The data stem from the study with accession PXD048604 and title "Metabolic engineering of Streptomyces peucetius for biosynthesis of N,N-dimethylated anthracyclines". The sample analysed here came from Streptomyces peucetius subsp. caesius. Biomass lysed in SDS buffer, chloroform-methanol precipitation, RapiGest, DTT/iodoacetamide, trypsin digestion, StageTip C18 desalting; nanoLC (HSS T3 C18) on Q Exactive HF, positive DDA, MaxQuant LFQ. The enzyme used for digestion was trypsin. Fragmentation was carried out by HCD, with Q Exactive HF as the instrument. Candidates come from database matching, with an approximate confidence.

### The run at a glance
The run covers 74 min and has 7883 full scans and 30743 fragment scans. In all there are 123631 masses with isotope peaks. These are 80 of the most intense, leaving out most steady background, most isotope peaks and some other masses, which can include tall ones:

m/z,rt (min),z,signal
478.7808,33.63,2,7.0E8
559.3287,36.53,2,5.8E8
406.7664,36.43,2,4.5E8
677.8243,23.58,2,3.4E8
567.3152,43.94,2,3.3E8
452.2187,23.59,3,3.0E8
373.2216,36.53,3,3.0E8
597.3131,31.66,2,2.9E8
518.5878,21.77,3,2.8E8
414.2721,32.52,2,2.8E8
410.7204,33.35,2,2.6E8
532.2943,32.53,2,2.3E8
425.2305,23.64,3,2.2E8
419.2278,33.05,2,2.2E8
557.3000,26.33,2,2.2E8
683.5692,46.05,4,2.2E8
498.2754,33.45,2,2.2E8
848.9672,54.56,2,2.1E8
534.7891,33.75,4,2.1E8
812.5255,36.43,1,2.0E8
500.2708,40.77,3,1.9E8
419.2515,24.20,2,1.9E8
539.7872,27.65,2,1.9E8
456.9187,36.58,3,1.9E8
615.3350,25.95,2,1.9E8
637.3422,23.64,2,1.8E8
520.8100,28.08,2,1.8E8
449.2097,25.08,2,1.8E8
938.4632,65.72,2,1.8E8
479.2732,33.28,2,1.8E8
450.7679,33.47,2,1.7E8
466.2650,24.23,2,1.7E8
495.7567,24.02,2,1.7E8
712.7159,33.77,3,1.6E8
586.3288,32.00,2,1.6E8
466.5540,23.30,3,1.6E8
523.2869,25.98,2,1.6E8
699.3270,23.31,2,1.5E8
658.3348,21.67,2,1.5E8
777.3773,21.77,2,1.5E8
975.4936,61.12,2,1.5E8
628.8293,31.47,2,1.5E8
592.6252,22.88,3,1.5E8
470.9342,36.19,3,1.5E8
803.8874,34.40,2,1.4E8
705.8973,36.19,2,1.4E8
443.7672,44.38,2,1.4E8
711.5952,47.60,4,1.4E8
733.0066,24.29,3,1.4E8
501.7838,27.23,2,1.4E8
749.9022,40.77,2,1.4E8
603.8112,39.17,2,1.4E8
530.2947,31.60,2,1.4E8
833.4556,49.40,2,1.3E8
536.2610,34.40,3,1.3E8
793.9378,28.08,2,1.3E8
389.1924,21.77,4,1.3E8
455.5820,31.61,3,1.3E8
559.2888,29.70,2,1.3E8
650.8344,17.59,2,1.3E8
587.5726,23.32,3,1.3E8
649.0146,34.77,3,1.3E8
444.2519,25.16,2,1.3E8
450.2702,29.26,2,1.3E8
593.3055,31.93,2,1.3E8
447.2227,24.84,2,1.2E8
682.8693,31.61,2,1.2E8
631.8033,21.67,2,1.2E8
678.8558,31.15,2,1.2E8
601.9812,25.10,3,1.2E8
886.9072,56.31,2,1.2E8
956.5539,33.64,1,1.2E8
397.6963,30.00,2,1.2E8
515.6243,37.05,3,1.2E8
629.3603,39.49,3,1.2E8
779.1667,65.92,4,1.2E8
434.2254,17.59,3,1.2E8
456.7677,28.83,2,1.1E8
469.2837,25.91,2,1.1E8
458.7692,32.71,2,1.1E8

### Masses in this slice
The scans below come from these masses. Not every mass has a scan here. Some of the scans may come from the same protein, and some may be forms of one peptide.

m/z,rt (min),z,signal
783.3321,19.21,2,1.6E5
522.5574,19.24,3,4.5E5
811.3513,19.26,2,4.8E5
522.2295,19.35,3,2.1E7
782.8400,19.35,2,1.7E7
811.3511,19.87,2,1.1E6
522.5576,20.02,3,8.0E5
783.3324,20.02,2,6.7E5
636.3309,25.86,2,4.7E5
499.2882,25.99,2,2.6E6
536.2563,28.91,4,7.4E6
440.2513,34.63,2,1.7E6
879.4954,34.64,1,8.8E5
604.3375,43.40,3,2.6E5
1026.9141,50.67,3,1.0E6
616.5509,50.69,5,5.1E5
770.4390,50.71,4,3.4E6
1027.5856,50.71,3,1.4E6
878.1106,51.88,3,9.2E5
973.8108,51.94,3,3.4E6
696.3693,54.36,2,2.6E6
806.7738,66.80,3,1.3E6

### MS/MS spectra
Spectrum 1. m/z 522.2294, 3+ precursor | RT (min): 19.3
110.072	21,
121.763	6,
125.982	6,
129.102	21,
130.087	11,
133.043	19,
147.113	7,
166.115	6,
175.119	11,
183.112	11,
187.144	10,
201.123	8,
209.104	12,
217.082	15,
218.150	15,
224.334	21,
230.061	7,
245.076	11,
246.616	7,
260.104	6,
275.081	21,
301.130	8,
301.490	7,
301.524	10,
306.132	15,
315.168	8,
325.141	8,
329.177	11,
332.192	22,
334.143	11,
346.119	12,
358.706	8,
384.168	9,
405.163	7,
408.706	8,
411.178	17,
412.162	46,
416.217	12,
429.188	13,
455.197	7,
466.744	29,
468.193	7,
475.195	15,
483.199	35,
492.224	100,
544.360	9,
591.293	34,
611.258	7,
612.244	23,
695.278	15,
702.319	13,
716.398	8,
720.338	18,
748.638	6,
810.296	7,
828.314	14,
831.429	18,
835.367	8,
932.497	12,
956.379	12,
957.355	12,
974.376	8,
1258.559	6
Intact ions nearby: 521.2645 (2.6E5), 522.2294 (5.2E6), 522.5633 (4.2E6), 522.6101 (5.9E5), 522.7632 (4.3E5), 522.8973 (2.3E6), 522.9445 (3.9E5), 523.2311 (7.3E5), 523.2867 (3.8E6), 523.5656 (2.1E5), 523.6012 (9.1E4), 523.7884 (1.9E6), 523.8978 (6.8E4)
Peak assignments:
y1 +K	147.113
y2 +A	218.150
y3 +N	332.192
y4 +C[Carbamidomethyl]	492.224
y4^2+	246.616
y5 +V	591.293
y6 +E	720.338
y7 +D	835.367
b3 +QYH	429.188
b8	974.376
y1-18	129.102
y1-17	130.087
y2-17	201.123
y3-17	315.168
y4-17	475.195
y6-18	702.319
b3-18	411.178
b3-17	412.162
b4-17	483.199
b5-18	611.258
b5-17	612.244
b5-18^2+	306.132
b7-17	828.314
b8-18	956.379
b8-17	957.355
internal HA	209.104
internal TD	217.082
internal DE	245.076
internal VC[Carbamidomethyl]	260.104
internal C[Carbamidomethyl]N	275.081
internal YH	301.130
internal C[Carbamidomethyl]NA	346.119
immonium H	110.072
immonium C(cam)	133.043
Suggested sequence: QYHAETDEVC[Carbamidomethyl]NAK (0.99)

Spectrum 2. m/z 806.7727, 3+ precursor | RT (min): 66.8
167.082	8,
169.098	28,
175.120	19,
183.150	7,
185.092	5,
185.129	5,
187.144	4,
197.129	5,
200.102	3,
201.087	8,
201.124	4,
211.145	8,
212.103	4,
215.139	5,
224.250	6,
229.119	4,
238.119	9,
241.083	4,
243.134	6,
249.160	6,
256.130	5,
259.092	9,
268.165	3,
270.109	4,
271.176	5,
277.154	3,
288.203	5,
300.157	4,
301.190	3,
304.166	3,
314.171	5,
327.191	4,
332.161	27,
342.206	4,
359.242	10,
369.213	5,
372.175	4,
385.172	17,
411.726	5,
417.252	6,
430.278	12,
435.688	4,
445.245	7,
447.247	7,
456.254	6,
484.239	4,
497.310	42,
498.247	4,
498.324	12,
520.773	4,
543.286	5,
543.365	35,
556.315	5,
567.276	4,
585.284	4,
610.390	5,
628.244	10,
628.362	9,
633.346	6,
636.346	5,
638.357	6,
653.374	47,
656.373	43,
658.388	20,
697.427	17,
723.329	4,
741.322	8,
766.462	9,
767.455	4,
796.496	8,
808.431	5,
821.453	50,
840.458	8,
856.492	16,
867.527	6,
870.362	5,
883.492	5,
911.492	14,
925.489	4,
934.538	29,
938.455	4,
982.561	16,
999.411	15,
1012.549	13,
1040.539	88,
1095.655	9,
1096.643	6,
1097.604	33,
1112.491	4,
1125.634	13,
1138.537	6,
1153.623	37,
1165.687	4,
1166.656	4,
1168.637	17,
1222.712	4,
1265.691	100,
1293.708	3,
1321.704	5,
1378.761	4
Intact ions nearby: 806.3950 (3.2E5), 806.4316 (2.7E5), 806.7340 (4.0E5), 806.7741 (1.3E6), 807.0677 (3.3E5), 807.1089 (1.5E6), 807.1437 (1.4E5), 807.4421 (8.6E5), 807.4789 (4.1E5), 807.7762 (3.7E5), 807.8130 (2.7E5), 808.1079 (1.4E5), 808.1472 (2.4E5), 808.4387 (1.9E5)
Peak assignments: nothing assigned
Suggested sequence: no reliable match

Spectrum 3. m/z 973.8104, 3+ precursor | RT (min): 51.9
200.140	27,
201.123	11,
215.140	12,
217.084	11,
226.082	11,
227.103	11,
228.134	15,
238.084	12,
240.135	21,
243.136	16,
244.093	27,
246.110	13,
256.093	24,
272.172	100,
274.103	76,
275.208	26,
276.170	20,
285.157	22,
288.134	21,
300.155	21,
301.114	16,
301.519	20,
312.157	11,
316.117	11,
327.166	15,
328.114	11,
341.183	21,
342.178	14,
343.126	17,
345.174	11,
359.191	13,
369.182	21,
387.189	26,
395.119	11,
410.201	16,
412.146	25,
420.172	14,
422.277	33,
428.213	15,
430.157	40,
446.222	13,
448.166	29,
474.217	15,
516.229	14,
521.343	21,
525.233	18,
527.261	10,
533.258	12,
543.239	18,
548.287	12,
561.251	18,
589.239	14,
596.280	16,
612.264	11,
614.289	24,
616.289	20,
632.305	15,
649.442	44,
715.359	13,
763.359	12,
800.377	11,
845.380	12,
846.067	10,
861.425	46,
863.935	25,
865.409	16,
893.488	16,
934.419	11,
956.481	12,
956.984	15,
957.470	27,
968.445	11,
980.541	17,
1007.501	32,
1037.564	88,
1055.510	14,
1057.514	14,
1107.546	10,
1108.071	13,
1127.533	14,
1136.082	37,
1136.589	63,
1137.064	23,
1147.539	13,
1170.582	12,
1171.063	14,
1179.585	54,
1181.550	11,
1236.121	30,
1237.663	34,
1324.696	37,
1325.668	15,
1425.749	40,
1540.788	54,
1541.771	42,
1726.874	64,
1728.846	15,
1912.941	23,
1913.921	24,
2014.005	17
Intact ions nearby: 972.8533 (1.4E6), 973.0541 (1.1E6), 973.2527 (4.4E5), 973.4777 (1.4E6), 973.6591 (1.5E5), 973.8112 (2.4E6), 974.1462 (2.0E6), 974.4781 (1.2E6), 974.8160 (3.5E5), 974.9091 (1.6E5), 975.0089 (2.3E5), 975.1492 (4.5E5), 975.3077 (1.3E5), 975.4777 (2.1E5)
Peak assignments:
y2 +KK	275.208
y3 +F	422.277
y4 +V	521.343
y5 +K	649.442
y8 +SED	980.541
y9 +G	1037.564
y11 +TV	1237.663
y12 +S	1324.696
y13 +T	1425.749
y14 +D	1540.788
y15 +W	1726.874
y15^2+	863.935
y16 +W	1912.941
y16^2+	956.984
y17 +T	2014.005
y17^2+	1007.501
y19^2+ +TV	1107.546
y20^2+ +G	1136.082
y21^2+ +S	1179.585
y22^2+ +L	1236.121
b5	448.166
b6 +L	561.251
y20-17^2+	1127.533
y21-18^2+	1170.582
y21-17^2+	1171.063
b3-18	244.093
b4-18	301.114
b5-18	430.157
b6-18	543.239
a5	420.172
a6	533.258
internal SGT	246.110
internal SGE-18	256.093
internal SGE	274.103
internal GEL	300.155
internal LSGT	359.191
internal SGEL	387.189
internal TWW	474.217
internal TWWD	589.239
y20^2+ 13C	1136.589
Suggested sequence: SSSGELSGTVTWWDTSTVGSEDKVFKK isolated at M+1 (0.99)

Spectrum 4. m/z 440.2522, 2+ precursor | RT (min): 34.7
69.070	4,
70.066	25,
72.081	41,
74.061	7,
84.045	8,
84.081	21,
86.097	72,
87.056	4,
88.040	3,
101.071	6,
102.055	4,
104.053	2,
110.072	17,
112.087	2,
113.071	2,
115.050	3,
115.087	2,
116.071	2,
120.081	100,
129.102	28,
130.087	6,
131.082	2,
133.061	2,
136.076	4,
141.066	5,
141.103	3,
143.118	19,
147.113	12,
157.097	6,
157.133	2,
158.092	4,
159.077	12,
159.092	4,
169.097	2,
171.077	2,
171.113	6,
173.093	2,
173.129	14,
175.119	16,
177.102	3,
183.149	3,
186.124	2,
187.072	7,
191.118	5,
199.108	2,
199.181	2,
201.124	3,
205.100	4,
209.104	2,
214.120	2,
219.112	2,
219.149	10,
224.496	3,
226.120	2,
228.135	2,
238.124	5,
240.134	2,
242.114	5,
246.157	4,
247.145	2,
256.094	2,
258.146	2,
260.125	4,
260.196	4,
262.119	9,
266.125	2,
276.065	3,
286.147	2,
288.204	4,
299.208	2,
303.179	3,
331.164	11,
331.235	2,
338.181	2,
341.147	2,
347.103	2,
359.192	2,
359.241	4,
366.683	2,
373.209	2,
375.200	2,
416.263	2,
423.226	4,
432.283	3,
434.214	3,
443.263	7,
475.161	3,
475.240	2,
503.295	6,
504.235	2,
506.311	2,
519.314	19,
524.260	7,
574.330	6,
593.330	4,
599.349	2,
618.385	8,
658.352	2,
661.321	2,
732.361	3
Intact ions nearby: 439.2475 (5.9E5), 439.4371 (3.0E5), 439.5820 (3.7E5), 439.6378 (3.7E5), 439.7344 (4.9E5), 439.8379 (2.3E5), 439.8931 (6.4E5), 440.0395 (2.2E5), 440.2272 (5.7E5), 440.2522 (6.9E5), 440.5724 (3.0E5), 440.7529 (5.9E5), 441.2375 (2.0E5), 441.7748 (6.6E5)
Peak assignments:
y1 +K	147.113
y2 +L	260.196
y3 +A	331.235
y4 +T	432.283
y5 +S	519.314
y6 +V	618.385
b2 +GG	115.050
b3 +F	262.119
y1-18	129.102
y1-17	130.087
a2	87.056
internal TA	173.093
internal FV-28	219.149
internal STA-18	242.114
internal FV	247.145
internal STA	260.125
internal VSTA	359.192
internal STAL	373.209
immonium V	72.081
immonium T	74.061
immonium K-17	84.081
immonium L/I	86.097
immonium F	120.081
Suggested sequence: GGFVSTALK (0.99)

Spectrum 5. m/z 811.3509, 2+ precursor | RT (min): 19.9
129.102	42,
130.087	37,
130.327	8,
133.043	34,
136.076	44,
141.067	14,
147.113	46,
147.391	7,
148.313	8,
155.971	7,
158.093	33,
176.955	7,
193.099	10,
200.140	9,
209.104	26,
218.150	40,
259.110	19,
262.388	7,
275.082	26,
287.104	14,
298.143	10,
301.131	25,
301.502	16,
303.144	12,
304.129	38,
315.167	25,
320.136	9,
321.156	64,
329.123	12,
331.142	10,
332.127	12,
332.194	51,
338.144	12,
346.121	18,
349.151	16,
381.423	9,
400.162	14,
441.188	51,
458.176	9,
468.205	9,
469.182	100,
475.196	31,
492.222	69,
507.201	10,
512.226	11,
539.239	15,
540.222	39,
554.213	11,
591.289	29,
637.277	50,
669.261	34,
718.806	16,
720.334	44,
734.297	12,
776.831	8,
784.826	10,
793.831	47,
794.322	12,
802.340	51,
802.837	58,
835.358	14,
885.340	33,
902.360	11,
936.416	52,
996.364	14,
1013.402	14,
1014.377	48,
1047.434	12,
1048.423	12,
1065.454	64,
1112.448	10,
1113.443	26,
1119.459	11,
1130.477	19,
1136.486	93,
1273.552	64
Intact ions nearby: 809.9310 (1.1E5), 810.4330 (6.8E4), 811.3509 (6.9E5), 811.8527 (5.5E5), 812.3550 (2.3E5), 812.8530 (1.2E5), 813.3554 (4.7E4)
Peak assignments: nothing assigned
Suggested sequence: unassigned

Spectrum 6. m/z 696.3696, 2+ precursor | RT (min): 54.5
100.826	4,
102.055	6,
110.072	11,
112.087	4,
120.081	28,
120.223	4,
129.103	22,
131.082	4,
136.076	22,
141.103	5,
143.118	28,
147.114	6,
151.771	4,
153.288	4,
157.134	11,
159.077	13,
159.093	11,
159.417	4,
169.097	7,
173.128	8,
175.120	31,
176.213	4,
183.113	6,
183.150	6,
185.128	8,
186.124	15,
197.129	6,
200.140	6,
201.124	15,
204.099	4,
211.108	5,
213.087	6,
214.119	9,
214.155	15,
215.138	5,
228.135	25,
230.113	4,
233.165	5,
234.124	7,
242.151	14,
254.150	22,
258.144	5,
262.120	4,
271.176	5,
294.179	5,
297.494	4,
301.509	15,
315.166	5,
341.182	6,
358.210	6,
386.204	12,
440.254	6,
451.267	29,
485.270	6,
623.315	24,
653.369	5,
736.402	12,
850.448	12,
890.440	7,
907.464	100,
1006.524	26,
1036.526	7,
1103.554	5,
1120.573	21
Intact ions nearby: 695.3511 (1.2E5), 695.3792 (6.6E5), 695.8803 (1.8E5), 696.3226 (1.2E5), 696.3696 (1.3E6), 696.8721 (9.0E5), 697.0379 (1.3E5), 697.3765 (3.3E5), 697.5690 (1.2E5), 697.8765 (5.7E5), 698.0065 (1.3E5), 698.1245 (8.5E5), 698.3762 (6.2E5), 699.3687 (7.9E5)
Peak assignments:
y1 +R	175.120
y3 +YL	451.267
y5 +GD	623.315
y6 +L	736.402
y7 +N	850.448
y8 +G	907.464
y9 +V	1006.524
y10 +N	1120.573
b2 +AS	159.077
b4 +LN	386.204
b5 +V	485.270
y2-17	271.176
y8-17	890.440
y10-17	1103.554
b3-18	254.150
a2	131.082
a4	358.210
internal SL-28	173.128
internal SL-18	183.113
internal NV-28	186.124
internal LN-28	200.140
internal SL	201.124
internal NV	214.119
internal LN	228.135
internal SLN	315.166
immonium R-17	112.087
immonium Y	136.076
Suggested sequence: ASLNVGNLGDYLR (0.99)

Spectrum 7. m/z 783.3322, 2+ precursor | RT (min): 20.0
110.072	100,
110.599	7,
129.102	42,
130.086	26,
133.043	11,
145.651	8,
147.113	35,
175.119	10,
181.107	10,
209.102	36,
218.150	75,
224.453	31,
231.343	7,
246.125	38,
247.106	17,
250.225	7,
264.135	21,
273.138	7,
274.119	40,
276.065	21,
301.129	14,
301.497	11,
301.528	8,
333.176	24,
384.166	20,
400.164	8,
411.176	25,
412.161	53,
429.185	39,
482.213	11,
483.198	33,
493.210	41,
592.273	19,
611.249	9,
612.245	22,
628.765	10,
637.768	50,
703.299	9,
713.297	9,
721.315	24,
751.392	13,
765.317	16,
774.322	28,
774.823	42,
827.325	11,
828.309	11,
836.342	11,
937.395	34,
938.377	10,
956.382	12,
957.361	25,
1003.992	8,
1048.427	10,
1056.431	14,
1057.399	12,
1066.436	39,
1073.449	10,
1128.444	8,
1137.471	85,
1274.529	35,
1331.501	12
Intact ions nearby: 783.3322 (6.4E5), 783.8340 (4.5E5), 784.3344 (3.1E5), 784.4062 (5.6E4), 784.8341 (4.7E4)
Compared with scan 1, the neutral mass is about 0.98 Da heavier. Shared peaks include that scan's b3, y1 and y2. Shifted by that mass: that scan's y3 to 333.176, y4 to 493.210, y5 to 592.273, y6 to 721.315, y7 to 836.342.
Peak assignments:
y1 +K	147.113
y2 +A	218.150
y3 +N[Deamidated]	333.176
y4 +C[Carbamidomethyl]	493.210
y5 +V	592.273
y6 +E	721.315
y7 +D	836.342
y8 +T	937.395
y9 +E	1066.436
y10 +A	1137.471
y11 +H	1274.529
y11^2+	637.768
b3 +QYH	429.185
b9	1073.449
y1-18	129.102
y1-17	130.086
y6-18	703.299
y9-18	1048.427
y11-18^2+	628.765
b2-18	274.119
b3-18	411.176
b3-17	412.161
b4-18	482.213
b4-17	483.198
b5-18	611.249
b5-17	612.245
b6-17	713.297
b7-18	827.325
b7-17	828.309
b8-18	956.382
b8-17	957.361
b9-17	1056.431
a2	264.135
p-18^2+	774.322
p-17^2+	774.823
internal HA-28	181.107
internal HA	209.102
internal C[Carbamidomethyl]N[Deamidated]	276.065
internal YH	301.129
immonium H	110.072
immonium C(cam)	133.043
Suggested sequence: QYHAETDEVC[Carbamidomethyl]N[Deamidated]AK (0.99)

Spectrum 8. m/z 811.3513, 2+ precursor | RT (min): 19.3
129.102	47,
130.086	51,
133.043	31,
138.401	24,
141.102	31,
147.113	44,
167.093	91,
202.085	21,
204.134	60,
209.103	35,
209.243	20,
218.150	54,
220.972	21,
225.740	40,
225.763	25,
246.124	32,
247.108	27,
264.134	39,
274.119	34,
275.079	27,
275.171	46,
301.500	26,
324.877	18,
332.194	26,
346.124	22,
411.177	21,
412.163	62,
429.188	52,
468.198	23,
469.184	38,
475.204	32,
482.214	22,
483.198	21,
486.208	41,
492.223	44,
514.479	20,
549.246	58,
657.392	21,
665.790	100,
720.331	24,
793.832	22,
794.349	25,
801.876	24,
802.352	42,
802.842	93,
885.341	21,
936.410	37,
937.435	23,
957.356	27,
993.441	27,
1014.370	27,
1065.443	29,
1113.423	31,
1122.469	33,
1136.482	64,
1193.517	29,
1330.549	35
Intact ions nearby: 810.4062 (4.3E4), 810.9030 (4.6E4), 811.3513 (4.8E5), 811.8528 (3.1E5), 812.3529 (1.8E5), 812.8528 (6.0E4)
Relative to scan 1, the neutral mass is about 57.02 Da heavier. Shared peaks include that scan's b3, y1, y2, y3, y4 and y6.
Peak assignments:
y1 +K	147.113
y2 +A	218.150
y3 +N	332.194
y4 +C[Carbamidomethyl]	492.223
y6 +EV	720.331
y8 +TD	936.410
y9 +E[Carbamidomethyl]	1122.469
y10 +A	1193.517
y11 +H	1330.549
y11^2+	665.790
b3 +QYH	429.188
y1-18	129.102
y1-17	130.086
y4-17	475.204
b2-18	274.119
b3-18	411.177
b3-17	412.163
b4-18	482.214
b4-17	483.198
b7-17	885.341
b8-17	1014.370
a2	264.134
p-18^2+	802.352
p-17^2+	802.842
internal HA	209.103
internal C[Carbamidomethyl]N	275.079
internal TDE	346.124
immonium C(cam)	133.043
Suggested sequence: QYHAE[Carbamidomethyl]TDEVC[Carbamidomethyl]NAK (0.60) / QYHAETD[Carbamidomethyl]EVC[Carbamidomethyl]NAK (0.10)
The peaks do not settle the modification site.

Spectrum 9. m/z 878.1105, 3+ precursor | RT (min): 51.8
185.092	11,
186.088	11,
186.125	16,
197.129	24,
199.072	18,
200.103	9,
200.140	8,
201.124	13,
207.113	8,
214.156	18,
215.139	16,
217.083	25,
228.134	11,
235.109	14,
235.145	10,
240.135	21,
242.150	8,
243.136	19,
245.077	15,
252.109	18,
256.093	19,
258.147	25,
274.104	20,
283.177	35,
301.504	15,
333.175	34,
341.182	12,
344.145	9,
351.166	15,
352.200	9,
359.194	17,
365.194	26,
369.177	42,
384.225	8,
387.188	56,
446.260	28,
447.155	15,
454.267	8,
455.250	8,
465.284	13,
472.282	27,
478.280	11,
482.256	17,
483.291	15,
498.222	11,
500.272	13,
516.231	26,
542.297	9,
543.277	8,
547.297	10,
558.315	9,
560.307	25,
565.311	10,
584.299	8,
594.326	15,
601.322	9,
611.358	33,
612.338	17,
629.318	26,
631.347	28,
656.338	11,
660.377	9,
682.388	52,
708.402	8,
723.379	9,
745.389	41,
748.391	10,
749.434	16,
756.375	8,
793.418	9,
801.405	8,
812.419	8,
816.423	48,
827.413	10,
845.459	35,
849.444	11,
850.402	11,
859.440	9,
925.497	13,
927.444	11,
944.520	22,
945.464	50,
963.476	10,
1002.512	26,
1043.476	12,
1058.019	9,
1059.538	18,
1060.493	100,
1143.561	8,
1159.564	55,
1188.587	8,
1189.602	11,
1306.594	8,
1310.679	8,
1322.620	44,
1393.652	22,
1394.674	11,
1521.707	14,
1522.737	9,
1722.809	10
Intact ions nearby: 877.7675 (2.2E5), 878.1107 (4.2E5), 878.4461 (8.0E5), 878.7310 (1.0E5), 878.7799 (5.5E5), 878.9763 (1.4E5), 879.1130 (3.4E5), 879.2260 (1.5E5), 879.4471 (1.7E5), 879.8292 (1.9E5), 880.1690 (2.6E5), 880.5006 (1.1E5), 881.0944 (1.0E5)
Peak assignments:
y3 +GEK	333.175
y4 +L	446.260
y5 +N	560.307
y6 +A	631.347
y7 +N	745.389
y8 +A	816.423
y9 +E	945.464
y10 +D	1060.493
y11 +V	1159.564
y12 +Y	1322.620
y13 +A	1393.652
y14 +Q	1521.707
y19^2+	1002.512
b3 +LGS	258.147
b4 +E	387.188
b5 +I	500.272
b6 +E	629.318
b13	1310.679
y5-18	542.297
y5-17	543.277
y9-18	927.444
y10-17	1043.476
y20-18^2+	1058.019
b3-18	240.135
b4-18	369.177
b5-18	482.256
b11-18^2+	547.297
a4	359.194
a6	601.322
internal AN	186.088
internal GK	186.125
internal SE-18	199.072
internal QA	200.103
internal VQ-28	200.140
internal TV	201.124
internal AY-28	207.113
internal EI-28	215.139
internal SE	217.083
internal VQ	228.134
internal AY	235.109
internal EI	243.136
internal DE	245.077
internal GSE-18	256.093
internal GSE	274.104
internal PGK	283.177
internal VDE	344.145
internal PGKT	384.225
internal PGKTV	483.291
Suggested sequence: LGSEIEPGKTVQAYVDEANANLGEK (0.99)

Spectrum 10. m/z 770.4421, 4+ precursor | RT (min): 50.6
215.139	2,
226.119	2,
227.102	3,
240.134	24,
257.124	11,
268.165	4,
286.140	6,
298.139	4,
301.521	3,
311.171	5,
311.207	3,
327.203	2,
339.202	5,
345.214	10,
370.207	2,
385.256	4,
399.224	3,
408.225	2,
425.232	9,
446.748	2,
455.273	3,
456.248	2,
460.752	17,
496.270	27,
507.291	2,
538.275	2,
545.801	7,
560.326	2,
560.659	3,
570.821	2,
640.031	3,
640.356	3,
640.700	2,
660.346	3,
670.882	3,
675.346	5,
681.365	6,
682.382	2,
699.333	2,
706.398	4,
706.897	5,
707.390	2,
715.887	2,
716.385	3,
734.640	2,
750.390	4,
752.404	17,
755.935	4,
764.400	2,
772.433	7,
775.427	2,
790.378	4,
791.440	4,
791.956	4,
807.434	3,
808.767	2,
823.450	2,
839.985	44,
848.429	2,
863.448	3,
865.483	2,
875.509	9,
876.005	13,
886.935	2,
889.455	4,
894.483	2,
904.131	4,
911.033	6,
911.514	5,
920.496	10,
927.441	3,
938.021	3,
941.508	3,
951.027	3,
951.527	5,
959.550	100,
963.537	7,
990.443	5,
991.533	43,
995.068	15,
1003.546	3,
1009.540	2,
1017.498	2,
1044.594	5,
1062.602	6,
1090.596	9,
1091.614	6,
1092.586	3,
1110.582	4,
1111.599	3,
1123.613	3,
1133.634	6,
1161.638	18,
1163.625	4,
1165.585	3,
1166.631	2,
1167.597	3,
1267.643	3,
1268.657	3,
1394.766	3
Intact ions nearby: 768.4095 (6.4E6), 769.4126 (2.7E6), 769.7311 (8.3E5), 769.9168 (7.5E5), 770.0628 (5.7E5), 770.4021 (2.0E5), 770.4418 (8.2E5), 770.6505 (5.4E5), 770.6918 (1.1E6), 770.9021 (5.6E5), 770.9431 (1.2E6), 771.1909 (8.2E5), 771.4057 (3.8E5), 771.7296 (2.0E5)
Peak assignments:
y3 +PLR	385.256
y10^2+	570.821
y12^2+ +TV	670.882
y13^2+ +A	706.398
y14^2+ +V	755.935
y16^2+ +PA	839.985
y16^3+	560.326
y17^2+ +A	875.509
y18^2+ +A	911.033
y19^2+ +P	959.550
y19^3+	640.031
y20^2+ +A	995.068
y21^2+ +V	1044.594
b4	455.273
b6 +PE	681.365
b7 +A	752.404
b8^2+ +P	425.232
b9 +A	920.496
b9^2+	460.752
b10 +A	991.533
b10^2+	496.270
b11 +V	1090.596
b11^2+	545.801
b12 +A	1161.638
y8-17	951.527
y10-17	1123.613
y13-17	1394.766
y19-17^2+	951.027
b20-18^2+	911.514
b24-17^2+	1111.599
a10	963.537
a11	1062.602
internal PE	227.102
internal APA	240.134
internal VAP	268.165
internal PEA	298.139
internal APAA	311.171
internal PAAV	339.202
internal PAAPA	408.225
internal PAAVAP	507.291
y16^3+ 13C	560.659
y13^2+ 13C	706.897
y17^2+ 13C	876.005
Suggested sequence: AVQRPEAPAAVAPAAPAVATVTAQAERVPLR (0.90)

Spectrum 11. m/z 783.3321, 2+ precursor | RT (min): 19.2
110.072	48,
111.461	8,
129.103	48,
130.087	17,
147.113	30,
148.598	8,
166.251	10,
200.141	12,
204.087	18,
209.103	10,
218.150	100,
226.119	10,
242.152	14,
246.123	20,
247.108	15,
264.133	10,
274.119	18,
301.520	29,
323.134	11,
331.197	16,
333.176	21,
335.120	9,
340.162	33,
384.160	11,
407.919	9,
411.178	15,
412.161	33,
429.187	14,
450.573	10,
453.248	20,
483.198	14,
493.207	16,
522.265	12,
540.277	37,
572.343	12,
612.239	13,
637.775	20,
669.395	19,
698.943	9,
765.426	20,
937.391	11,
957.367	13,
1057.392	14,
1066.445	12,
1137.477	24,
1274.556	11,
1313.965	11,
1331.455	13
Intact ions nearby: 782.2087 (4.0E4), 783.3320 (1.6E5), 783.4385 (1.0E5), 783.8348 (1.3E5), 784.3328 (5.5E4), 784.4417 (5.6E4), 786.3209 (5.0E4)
The same precursor as scan 7. Shared peaks include scan 7's y2, y3, y4, y8, y9, y10, y11 and y11^2+.
Peak assignments:
y1 +K	147.113
y2 +A	218.150
y3 +N[Deamidated]	333.176
y4 +C[Carbamidomethyl]	493.207
y8	937.391
y9 +E	1066.445
y10 +A	1137.477
y11 +H	1274.556
y11^2+	637.775
b3 +QYH	429.187
y1-18	129.103
y1-17	130.087
y2-18	200.141
b2-18	274.119
b3-18	411.178
b3-17	412.161
b4-17	483.198
b5-17	612.239
b8-17	957.367
a2	264.133
internal HA	209.103
immonium H	110.072
Suggested sequence: QYHAETDEVC[Carbamidomethyl]N[Deamidated]AK (0.99)

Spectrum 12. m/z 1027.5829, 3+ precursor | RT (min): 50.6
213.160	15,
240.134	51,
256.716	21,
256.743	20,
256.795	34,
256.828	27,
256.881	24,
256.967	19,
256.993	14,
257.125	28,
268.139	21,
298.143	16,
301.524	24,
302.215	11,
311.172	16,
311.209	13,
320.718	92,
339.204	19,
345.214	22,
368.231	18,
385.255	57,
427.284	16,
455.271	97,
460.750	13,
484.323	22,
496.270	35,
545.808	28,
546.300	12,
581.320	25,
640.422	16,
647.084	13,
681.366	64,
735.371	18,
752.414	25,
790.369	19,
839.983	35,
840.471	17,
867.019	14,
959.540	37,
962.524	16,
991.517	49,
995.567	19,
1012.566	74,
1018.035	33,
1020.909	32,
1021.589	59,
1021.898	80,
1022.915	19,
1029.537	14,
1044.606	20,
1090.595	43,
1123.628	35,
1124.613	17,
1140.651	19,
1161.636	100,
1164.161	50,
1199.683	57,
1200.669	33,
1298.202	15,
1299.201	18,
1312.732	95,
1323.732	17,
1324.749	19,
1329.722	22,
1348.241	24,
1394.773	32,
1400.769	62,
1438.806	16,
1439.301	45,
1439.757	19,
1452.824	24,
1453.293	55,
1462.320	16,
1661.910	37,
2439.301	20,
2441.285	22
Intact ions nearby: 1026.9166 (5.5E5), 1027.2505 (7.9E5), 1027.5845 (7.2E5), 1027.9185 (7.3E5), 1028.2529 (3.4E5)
Peak assignments:
y3 +PLR	385.255
y4 +V	484.323
y5 +R	640.422
y5^2+	320.718
y10	1140.651
y16^2+	839.983
y19^2+ +PAA	959.540
y21^2+ +VA	1044.606
y24^2+ +PAA	1164.161
y25^2+ +A	1199.683
y27^2+ +PE	1312.732
b4	455.271
b6 +PE	681.366
b7 +A	752.414
b9^2+ +PA	460.750
b10 +A	991.517
b10^2+	496.270
b11 +V	1090.595
b11^2+	545.808
b12 +A	1161.636
b12^2+	581.320
b14 +PA	1329.722
b15 +A	1400.769
b26	2439.301
b27^2+ +R	1298.202
b30^2+ +VPL	1452.824
y3-17	368.231
y9-18	1021.589
y10-17	1123.628
y12-17	1323.732
y13-17	1394.773
y16-17	1661.910
b7-17	735.371
p-18^3+	1020.909
internal APA	240.134
internal APAA	311.172
internal PAAV	339.204
Suggested sequence: AVQRPEAPAAVAPAAPAVATVTAQAERVPLR isolated at M+2 (0.90)

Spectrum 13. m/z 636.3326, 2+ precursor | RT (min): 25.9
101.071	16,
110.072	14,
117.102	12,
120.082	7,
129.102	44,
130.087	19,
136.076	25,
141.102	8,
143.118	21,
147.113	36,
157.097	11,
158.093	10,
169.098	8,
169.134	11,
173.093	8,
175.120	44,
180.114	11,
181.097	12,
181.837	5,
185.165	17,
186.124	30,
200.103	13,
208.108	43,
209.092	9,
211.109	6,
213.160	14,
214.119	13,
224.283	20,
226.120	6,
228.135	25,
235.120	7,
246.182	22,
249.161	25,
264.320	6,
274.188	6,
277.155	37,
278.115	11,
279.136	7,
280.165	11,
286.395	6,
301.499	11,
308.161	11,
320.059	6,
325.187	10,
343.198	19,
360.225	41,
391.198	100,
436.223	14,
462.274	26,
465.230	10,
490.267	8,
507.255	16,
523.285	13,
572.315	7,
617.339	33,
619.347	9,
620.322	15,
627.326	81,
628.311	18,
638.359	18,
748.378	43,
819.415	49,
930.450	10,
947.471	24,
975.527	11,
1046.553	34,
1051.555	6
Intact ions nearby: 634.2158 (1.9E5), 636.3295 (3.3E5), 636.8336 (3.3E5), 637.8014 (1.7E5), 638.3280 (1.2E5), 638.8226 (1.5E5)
Peak assignments:
y1 +R	175.120
y2 +V	274.188
y6	617.339
y7 +M	748.378
y8 +A	819.415
y9 +Q	947.471
y10 +V	1046.553
b2 +QP	226.120
b3 +V	325.187
y1-17	158.093
y9-17	930.450
y9-18^2+	465.230
b2-18	208.108
b2-17	209.092
b3-17	308.161
b4-17	436.223
b5-17	507.255
a1	101.071
p-18^2+	627.326
Suggested sequence: QPVQAMGQASVR (0.99)
From: LacI family transcriptional regulator (OGH68_28775, A0ABY6IDW0)

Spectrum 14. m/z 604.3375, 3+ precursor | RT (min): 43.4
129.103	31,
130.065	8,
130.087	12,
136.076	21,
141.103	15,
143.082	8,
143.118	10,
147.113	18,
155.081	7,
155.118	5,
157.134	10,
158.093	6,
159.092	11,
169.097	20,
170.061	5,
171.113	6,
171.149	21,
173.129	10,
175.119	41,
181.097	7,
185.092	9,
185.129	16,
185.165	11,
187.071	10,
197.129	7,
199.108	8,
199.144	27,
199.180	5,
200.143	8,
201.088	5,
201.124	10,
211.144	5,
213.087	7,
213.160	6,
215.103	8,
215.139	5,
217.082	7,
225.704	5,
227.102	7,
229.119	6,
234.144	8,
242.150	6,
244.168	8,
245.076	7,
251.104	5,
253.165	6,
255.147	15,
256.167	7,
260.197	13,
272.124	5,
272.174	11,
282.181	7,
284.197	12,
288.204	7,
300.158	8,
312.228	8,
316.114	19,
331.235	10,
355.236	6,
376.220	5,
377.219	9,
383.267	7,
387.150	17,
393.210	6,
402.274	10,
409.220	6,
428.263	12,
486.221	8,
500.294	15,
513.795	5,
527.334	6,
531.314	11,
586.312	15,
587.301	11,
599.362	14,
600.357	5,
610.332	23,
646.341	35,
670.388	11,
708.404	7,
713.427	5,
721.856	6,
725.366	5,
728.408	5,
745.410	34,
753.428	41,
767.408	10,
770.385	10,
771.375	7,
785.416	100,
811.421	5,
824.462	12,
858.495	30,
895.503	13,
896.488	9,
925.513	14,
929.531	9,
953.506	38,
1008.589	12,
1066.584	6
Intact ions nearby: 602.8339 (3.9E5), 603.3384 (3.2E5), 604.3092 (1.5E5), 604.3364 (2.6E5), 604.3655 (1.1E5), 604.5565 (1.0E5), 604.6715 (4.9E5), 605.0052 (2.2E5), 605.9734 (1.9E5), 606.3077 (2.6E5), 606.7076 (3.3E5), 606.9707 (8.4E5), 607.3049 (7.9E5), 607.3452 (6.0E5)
Peak assignments:
y1 +K	147.113
y2 +L	260.197
y3 +A	331.235
y4 +A	402.274
y5 +E	531.314
y6 +D	646.341
y7 +V	745.410
y8 +L	858.495
y9 +A	929.531
y10^2+ +P	513.795
b6	670.388
b7 +D	785.416
b7^2+	393.210
b9 +PA	953.506
b10 +L	1066.584
y1-18	129.103
y1-17	130.087
b2-17	253.165
b7-18	767.408
a9	925.513
internal AAL	256.167
internal EAA	272.124
internal PAL	282.181
internal ALV	284.197
internal EVA	300.158
internal DEA	316.114
internal DEAA	387.150
Suggested sequence: LRTEVADPALVDEAALK (0.99)

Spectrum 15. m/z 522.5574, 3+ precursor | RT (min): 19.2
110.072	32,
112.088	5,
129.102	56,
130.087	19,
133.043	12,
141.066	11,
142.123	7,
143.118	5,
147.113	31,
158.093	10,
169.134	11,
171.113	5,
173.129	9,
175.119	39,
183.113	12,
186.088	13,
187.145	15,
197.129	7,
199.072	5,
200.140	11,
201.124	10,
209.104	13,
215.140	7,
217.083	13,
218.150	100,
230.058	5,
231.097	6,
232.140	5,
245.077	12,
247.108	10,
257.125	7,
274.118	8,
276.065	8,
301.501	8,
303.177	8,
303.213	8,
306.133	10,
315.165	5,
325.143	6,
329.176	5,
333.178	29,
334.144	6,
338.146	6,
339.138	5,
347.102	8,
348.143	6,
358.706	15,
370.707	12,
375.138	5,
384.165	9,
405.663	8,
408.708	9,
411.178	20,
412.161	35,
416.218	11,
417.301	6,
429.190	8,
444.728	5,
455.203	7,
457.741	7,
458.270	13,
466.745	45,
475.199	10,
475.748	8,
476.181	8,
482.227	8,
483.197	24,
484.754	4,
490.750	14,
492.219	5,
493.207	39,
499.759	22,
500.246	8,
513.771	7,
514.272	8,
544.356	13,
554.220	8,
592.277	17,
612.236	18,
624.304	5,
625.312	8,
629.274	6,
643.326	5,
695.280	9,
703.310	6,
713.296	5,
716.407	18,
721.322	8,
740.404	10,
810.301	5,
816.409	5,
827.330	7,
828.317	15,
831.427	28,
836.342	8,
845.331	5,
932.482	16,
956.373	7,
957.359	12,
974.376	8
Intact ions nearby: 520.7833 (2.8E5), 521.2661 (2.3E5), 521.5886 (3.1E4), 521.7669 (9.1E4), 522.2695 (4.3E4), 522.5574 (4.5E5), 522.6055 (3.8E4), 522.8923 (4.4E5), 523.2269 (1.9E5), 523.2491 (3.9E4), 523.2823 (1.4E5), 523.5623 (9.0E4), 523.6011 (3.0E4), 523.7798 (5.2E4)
Same neutral mass as scan 7, at another charge. Shared peaks include that scan's b3, y1, y2, y3, y4, y5, y6 and y7.
Peak assignments:
y1 +K	147.113
y2 +A	218.150
y3 +N[Deamidated]	333.178
y4 +C[Carbamidomethyl]	493.207
y4^2+	247.108
y5 +V	592.277
y6 +E	721.322
y7 +D	836.342
b3 +QYH	429.190
b5 +AE	629.274
b7 +TD	845.331
b8 +E	974.376
y1-18	129.102
y1-17	130.087
y2-18	200.140
y2-17	201.124
y3-18	315.165
y4-18	475.199
y4-17	476.181
y6-18	703.310
b2-18	274.118
b3-18	411.178
b3-17	412.161
b4-17	483.197
b5-17	612.236
b5-18^2+	306.133
b6-17	713.296
b7-18	827.330
b7-17	828.317
b8-18	956.373
b8-17	957.359
internal HAE	338.146
internal C[Carbamidomethyl]N[Deamidated]A	347.102
immonium H	110.072
immonium C(cam)	133.043
Suggested sequence: QYHAETDEVC[Carbamidomethyl]N[Deamidated]AK (0.99)

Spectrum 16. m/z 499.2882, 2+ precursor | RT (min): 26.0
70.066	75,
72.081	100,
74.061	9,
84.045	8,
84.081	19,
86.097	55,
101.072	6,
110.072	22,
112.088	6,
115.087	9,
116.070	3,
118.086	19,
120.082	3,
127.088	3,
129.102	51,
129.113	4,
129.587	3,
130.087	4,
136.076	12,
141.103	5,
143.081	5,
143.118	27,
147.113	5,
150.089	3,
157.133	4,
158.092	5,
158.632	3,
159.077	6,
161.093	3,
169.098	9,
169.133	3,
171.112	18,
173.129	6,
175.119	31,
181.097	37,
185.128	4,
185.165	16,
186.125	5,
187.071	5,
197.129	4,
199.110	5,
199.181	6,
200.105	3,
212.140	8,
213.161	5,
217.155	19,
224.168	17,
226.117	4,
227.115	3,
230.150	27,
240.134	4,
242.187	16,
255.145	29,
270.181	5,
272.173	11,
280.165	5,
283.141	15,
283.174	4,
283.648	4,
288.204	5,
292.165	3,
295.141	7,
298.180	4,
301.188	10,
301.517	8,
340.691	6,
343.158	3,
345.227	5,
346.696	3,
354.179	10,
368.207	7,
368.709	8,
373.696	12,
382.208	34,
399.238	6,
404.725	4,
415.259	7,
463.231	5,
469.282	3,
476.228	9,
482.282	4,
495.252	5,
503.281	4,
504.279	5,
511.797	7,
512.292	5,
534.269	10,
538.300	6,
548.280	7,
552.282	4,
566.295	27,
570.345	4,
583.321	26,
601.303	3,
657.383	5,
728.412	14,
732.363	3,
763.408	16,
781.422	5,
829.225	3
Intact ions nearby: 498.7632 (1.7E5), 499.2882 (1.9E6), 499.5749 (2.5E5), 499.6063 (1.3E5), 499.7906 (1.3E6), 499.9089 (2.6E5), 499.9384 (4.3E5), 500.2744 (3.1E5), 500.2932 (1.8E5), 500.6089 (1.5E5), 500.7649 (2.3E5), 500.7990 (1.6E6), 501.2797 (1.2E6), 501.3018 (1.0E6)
Peak assignments:
y1 +V	118.086
y2 +V	217.155
y4 +PT	415.259
b2 +TK	230.150
b3 +A	301.188
b5 +PA	469.282
b6 +N	583.321
b6^2+	292.165
b7^2+ +P	340.691
b8 +T	781.422
b2-18	212.140
b3-18	283.174
b6-17	566.295
b6-17^2+	283.648
b8-18	763.408
b8-18^2+	382.208
a1	74.061
internal APA	240.134
internal PTV-18	280.165
internal PAN	283.141
internal PTV	298.180
internal APAN	354.179
immonium P	70.066
immonium V	72.081
immonium K-17	84.081
Suggested sequence: TKAPANPTVV (0.99)

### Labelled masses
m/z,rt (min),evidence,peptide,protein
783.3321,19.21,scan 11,QYHAETDEVC[Carbamidomethyl]N[Deamidated]AK,-
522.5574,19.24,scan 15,QYHAETDEVC[Carbamidomethyl]N[Deamidated]AK,-
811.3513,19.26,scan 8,QYHAE[Carbamidomethyl]TDEVC[Carbamidomethyl]NAK (uncertain),-
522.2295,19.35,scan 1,QYHAETDEVC[Carbamidomethyl]NAK,-
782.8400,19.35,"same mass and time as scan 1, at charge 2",QYHAETDEVC[Carbamidomethyl]NAK,-
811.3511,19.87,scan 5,unknown,-
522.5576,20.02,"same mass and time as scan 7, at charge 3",QYHAETDEVC[Carbamidomethyl]N[Deamidated]AK,-
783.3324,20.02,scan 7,QYHAETDEVC[Carbamidomethyl]N[Deamidated]AK,-
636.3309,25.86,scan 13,QPVQAMGQASVR,LacI family transcriptional regulator (A0ABY6IDW0)
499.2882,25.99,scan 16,TKAPANPTVV,-
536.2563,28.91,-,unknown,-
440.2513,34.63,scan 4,GGFVSTALK,-
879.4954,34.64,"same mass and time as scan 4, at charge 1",GGFVSTALK,-
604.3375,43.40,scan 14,LRTEVADPALVDEAALK,-
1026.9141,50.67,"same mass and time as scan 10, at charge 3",AVQRPEAPAAVAPAAPAVATVTAQAERVPLR,-
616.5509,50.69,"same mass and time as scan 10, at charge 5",AVQRPEAPAAVAPAAPAVATVTAQAERVPLR,-
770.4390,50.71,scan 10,AVQRPEAPAAVAPAAPAVATVTAQAERVPLR,-
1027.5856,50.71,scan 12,AVQRPEAPAAVAPAAPAVATVTAQAERVPLR isolated at M+2,-
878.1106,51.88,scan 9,LGSEIEPGKTVQAYVDEANANLGEK,-
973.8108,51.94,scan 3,SSSGELSGTVTWWDTSTVGSEDKVFKK isolated at M+1,-
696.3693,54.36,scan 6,ASLNVGNLGDYLR,-
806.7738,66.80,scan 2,unknown,-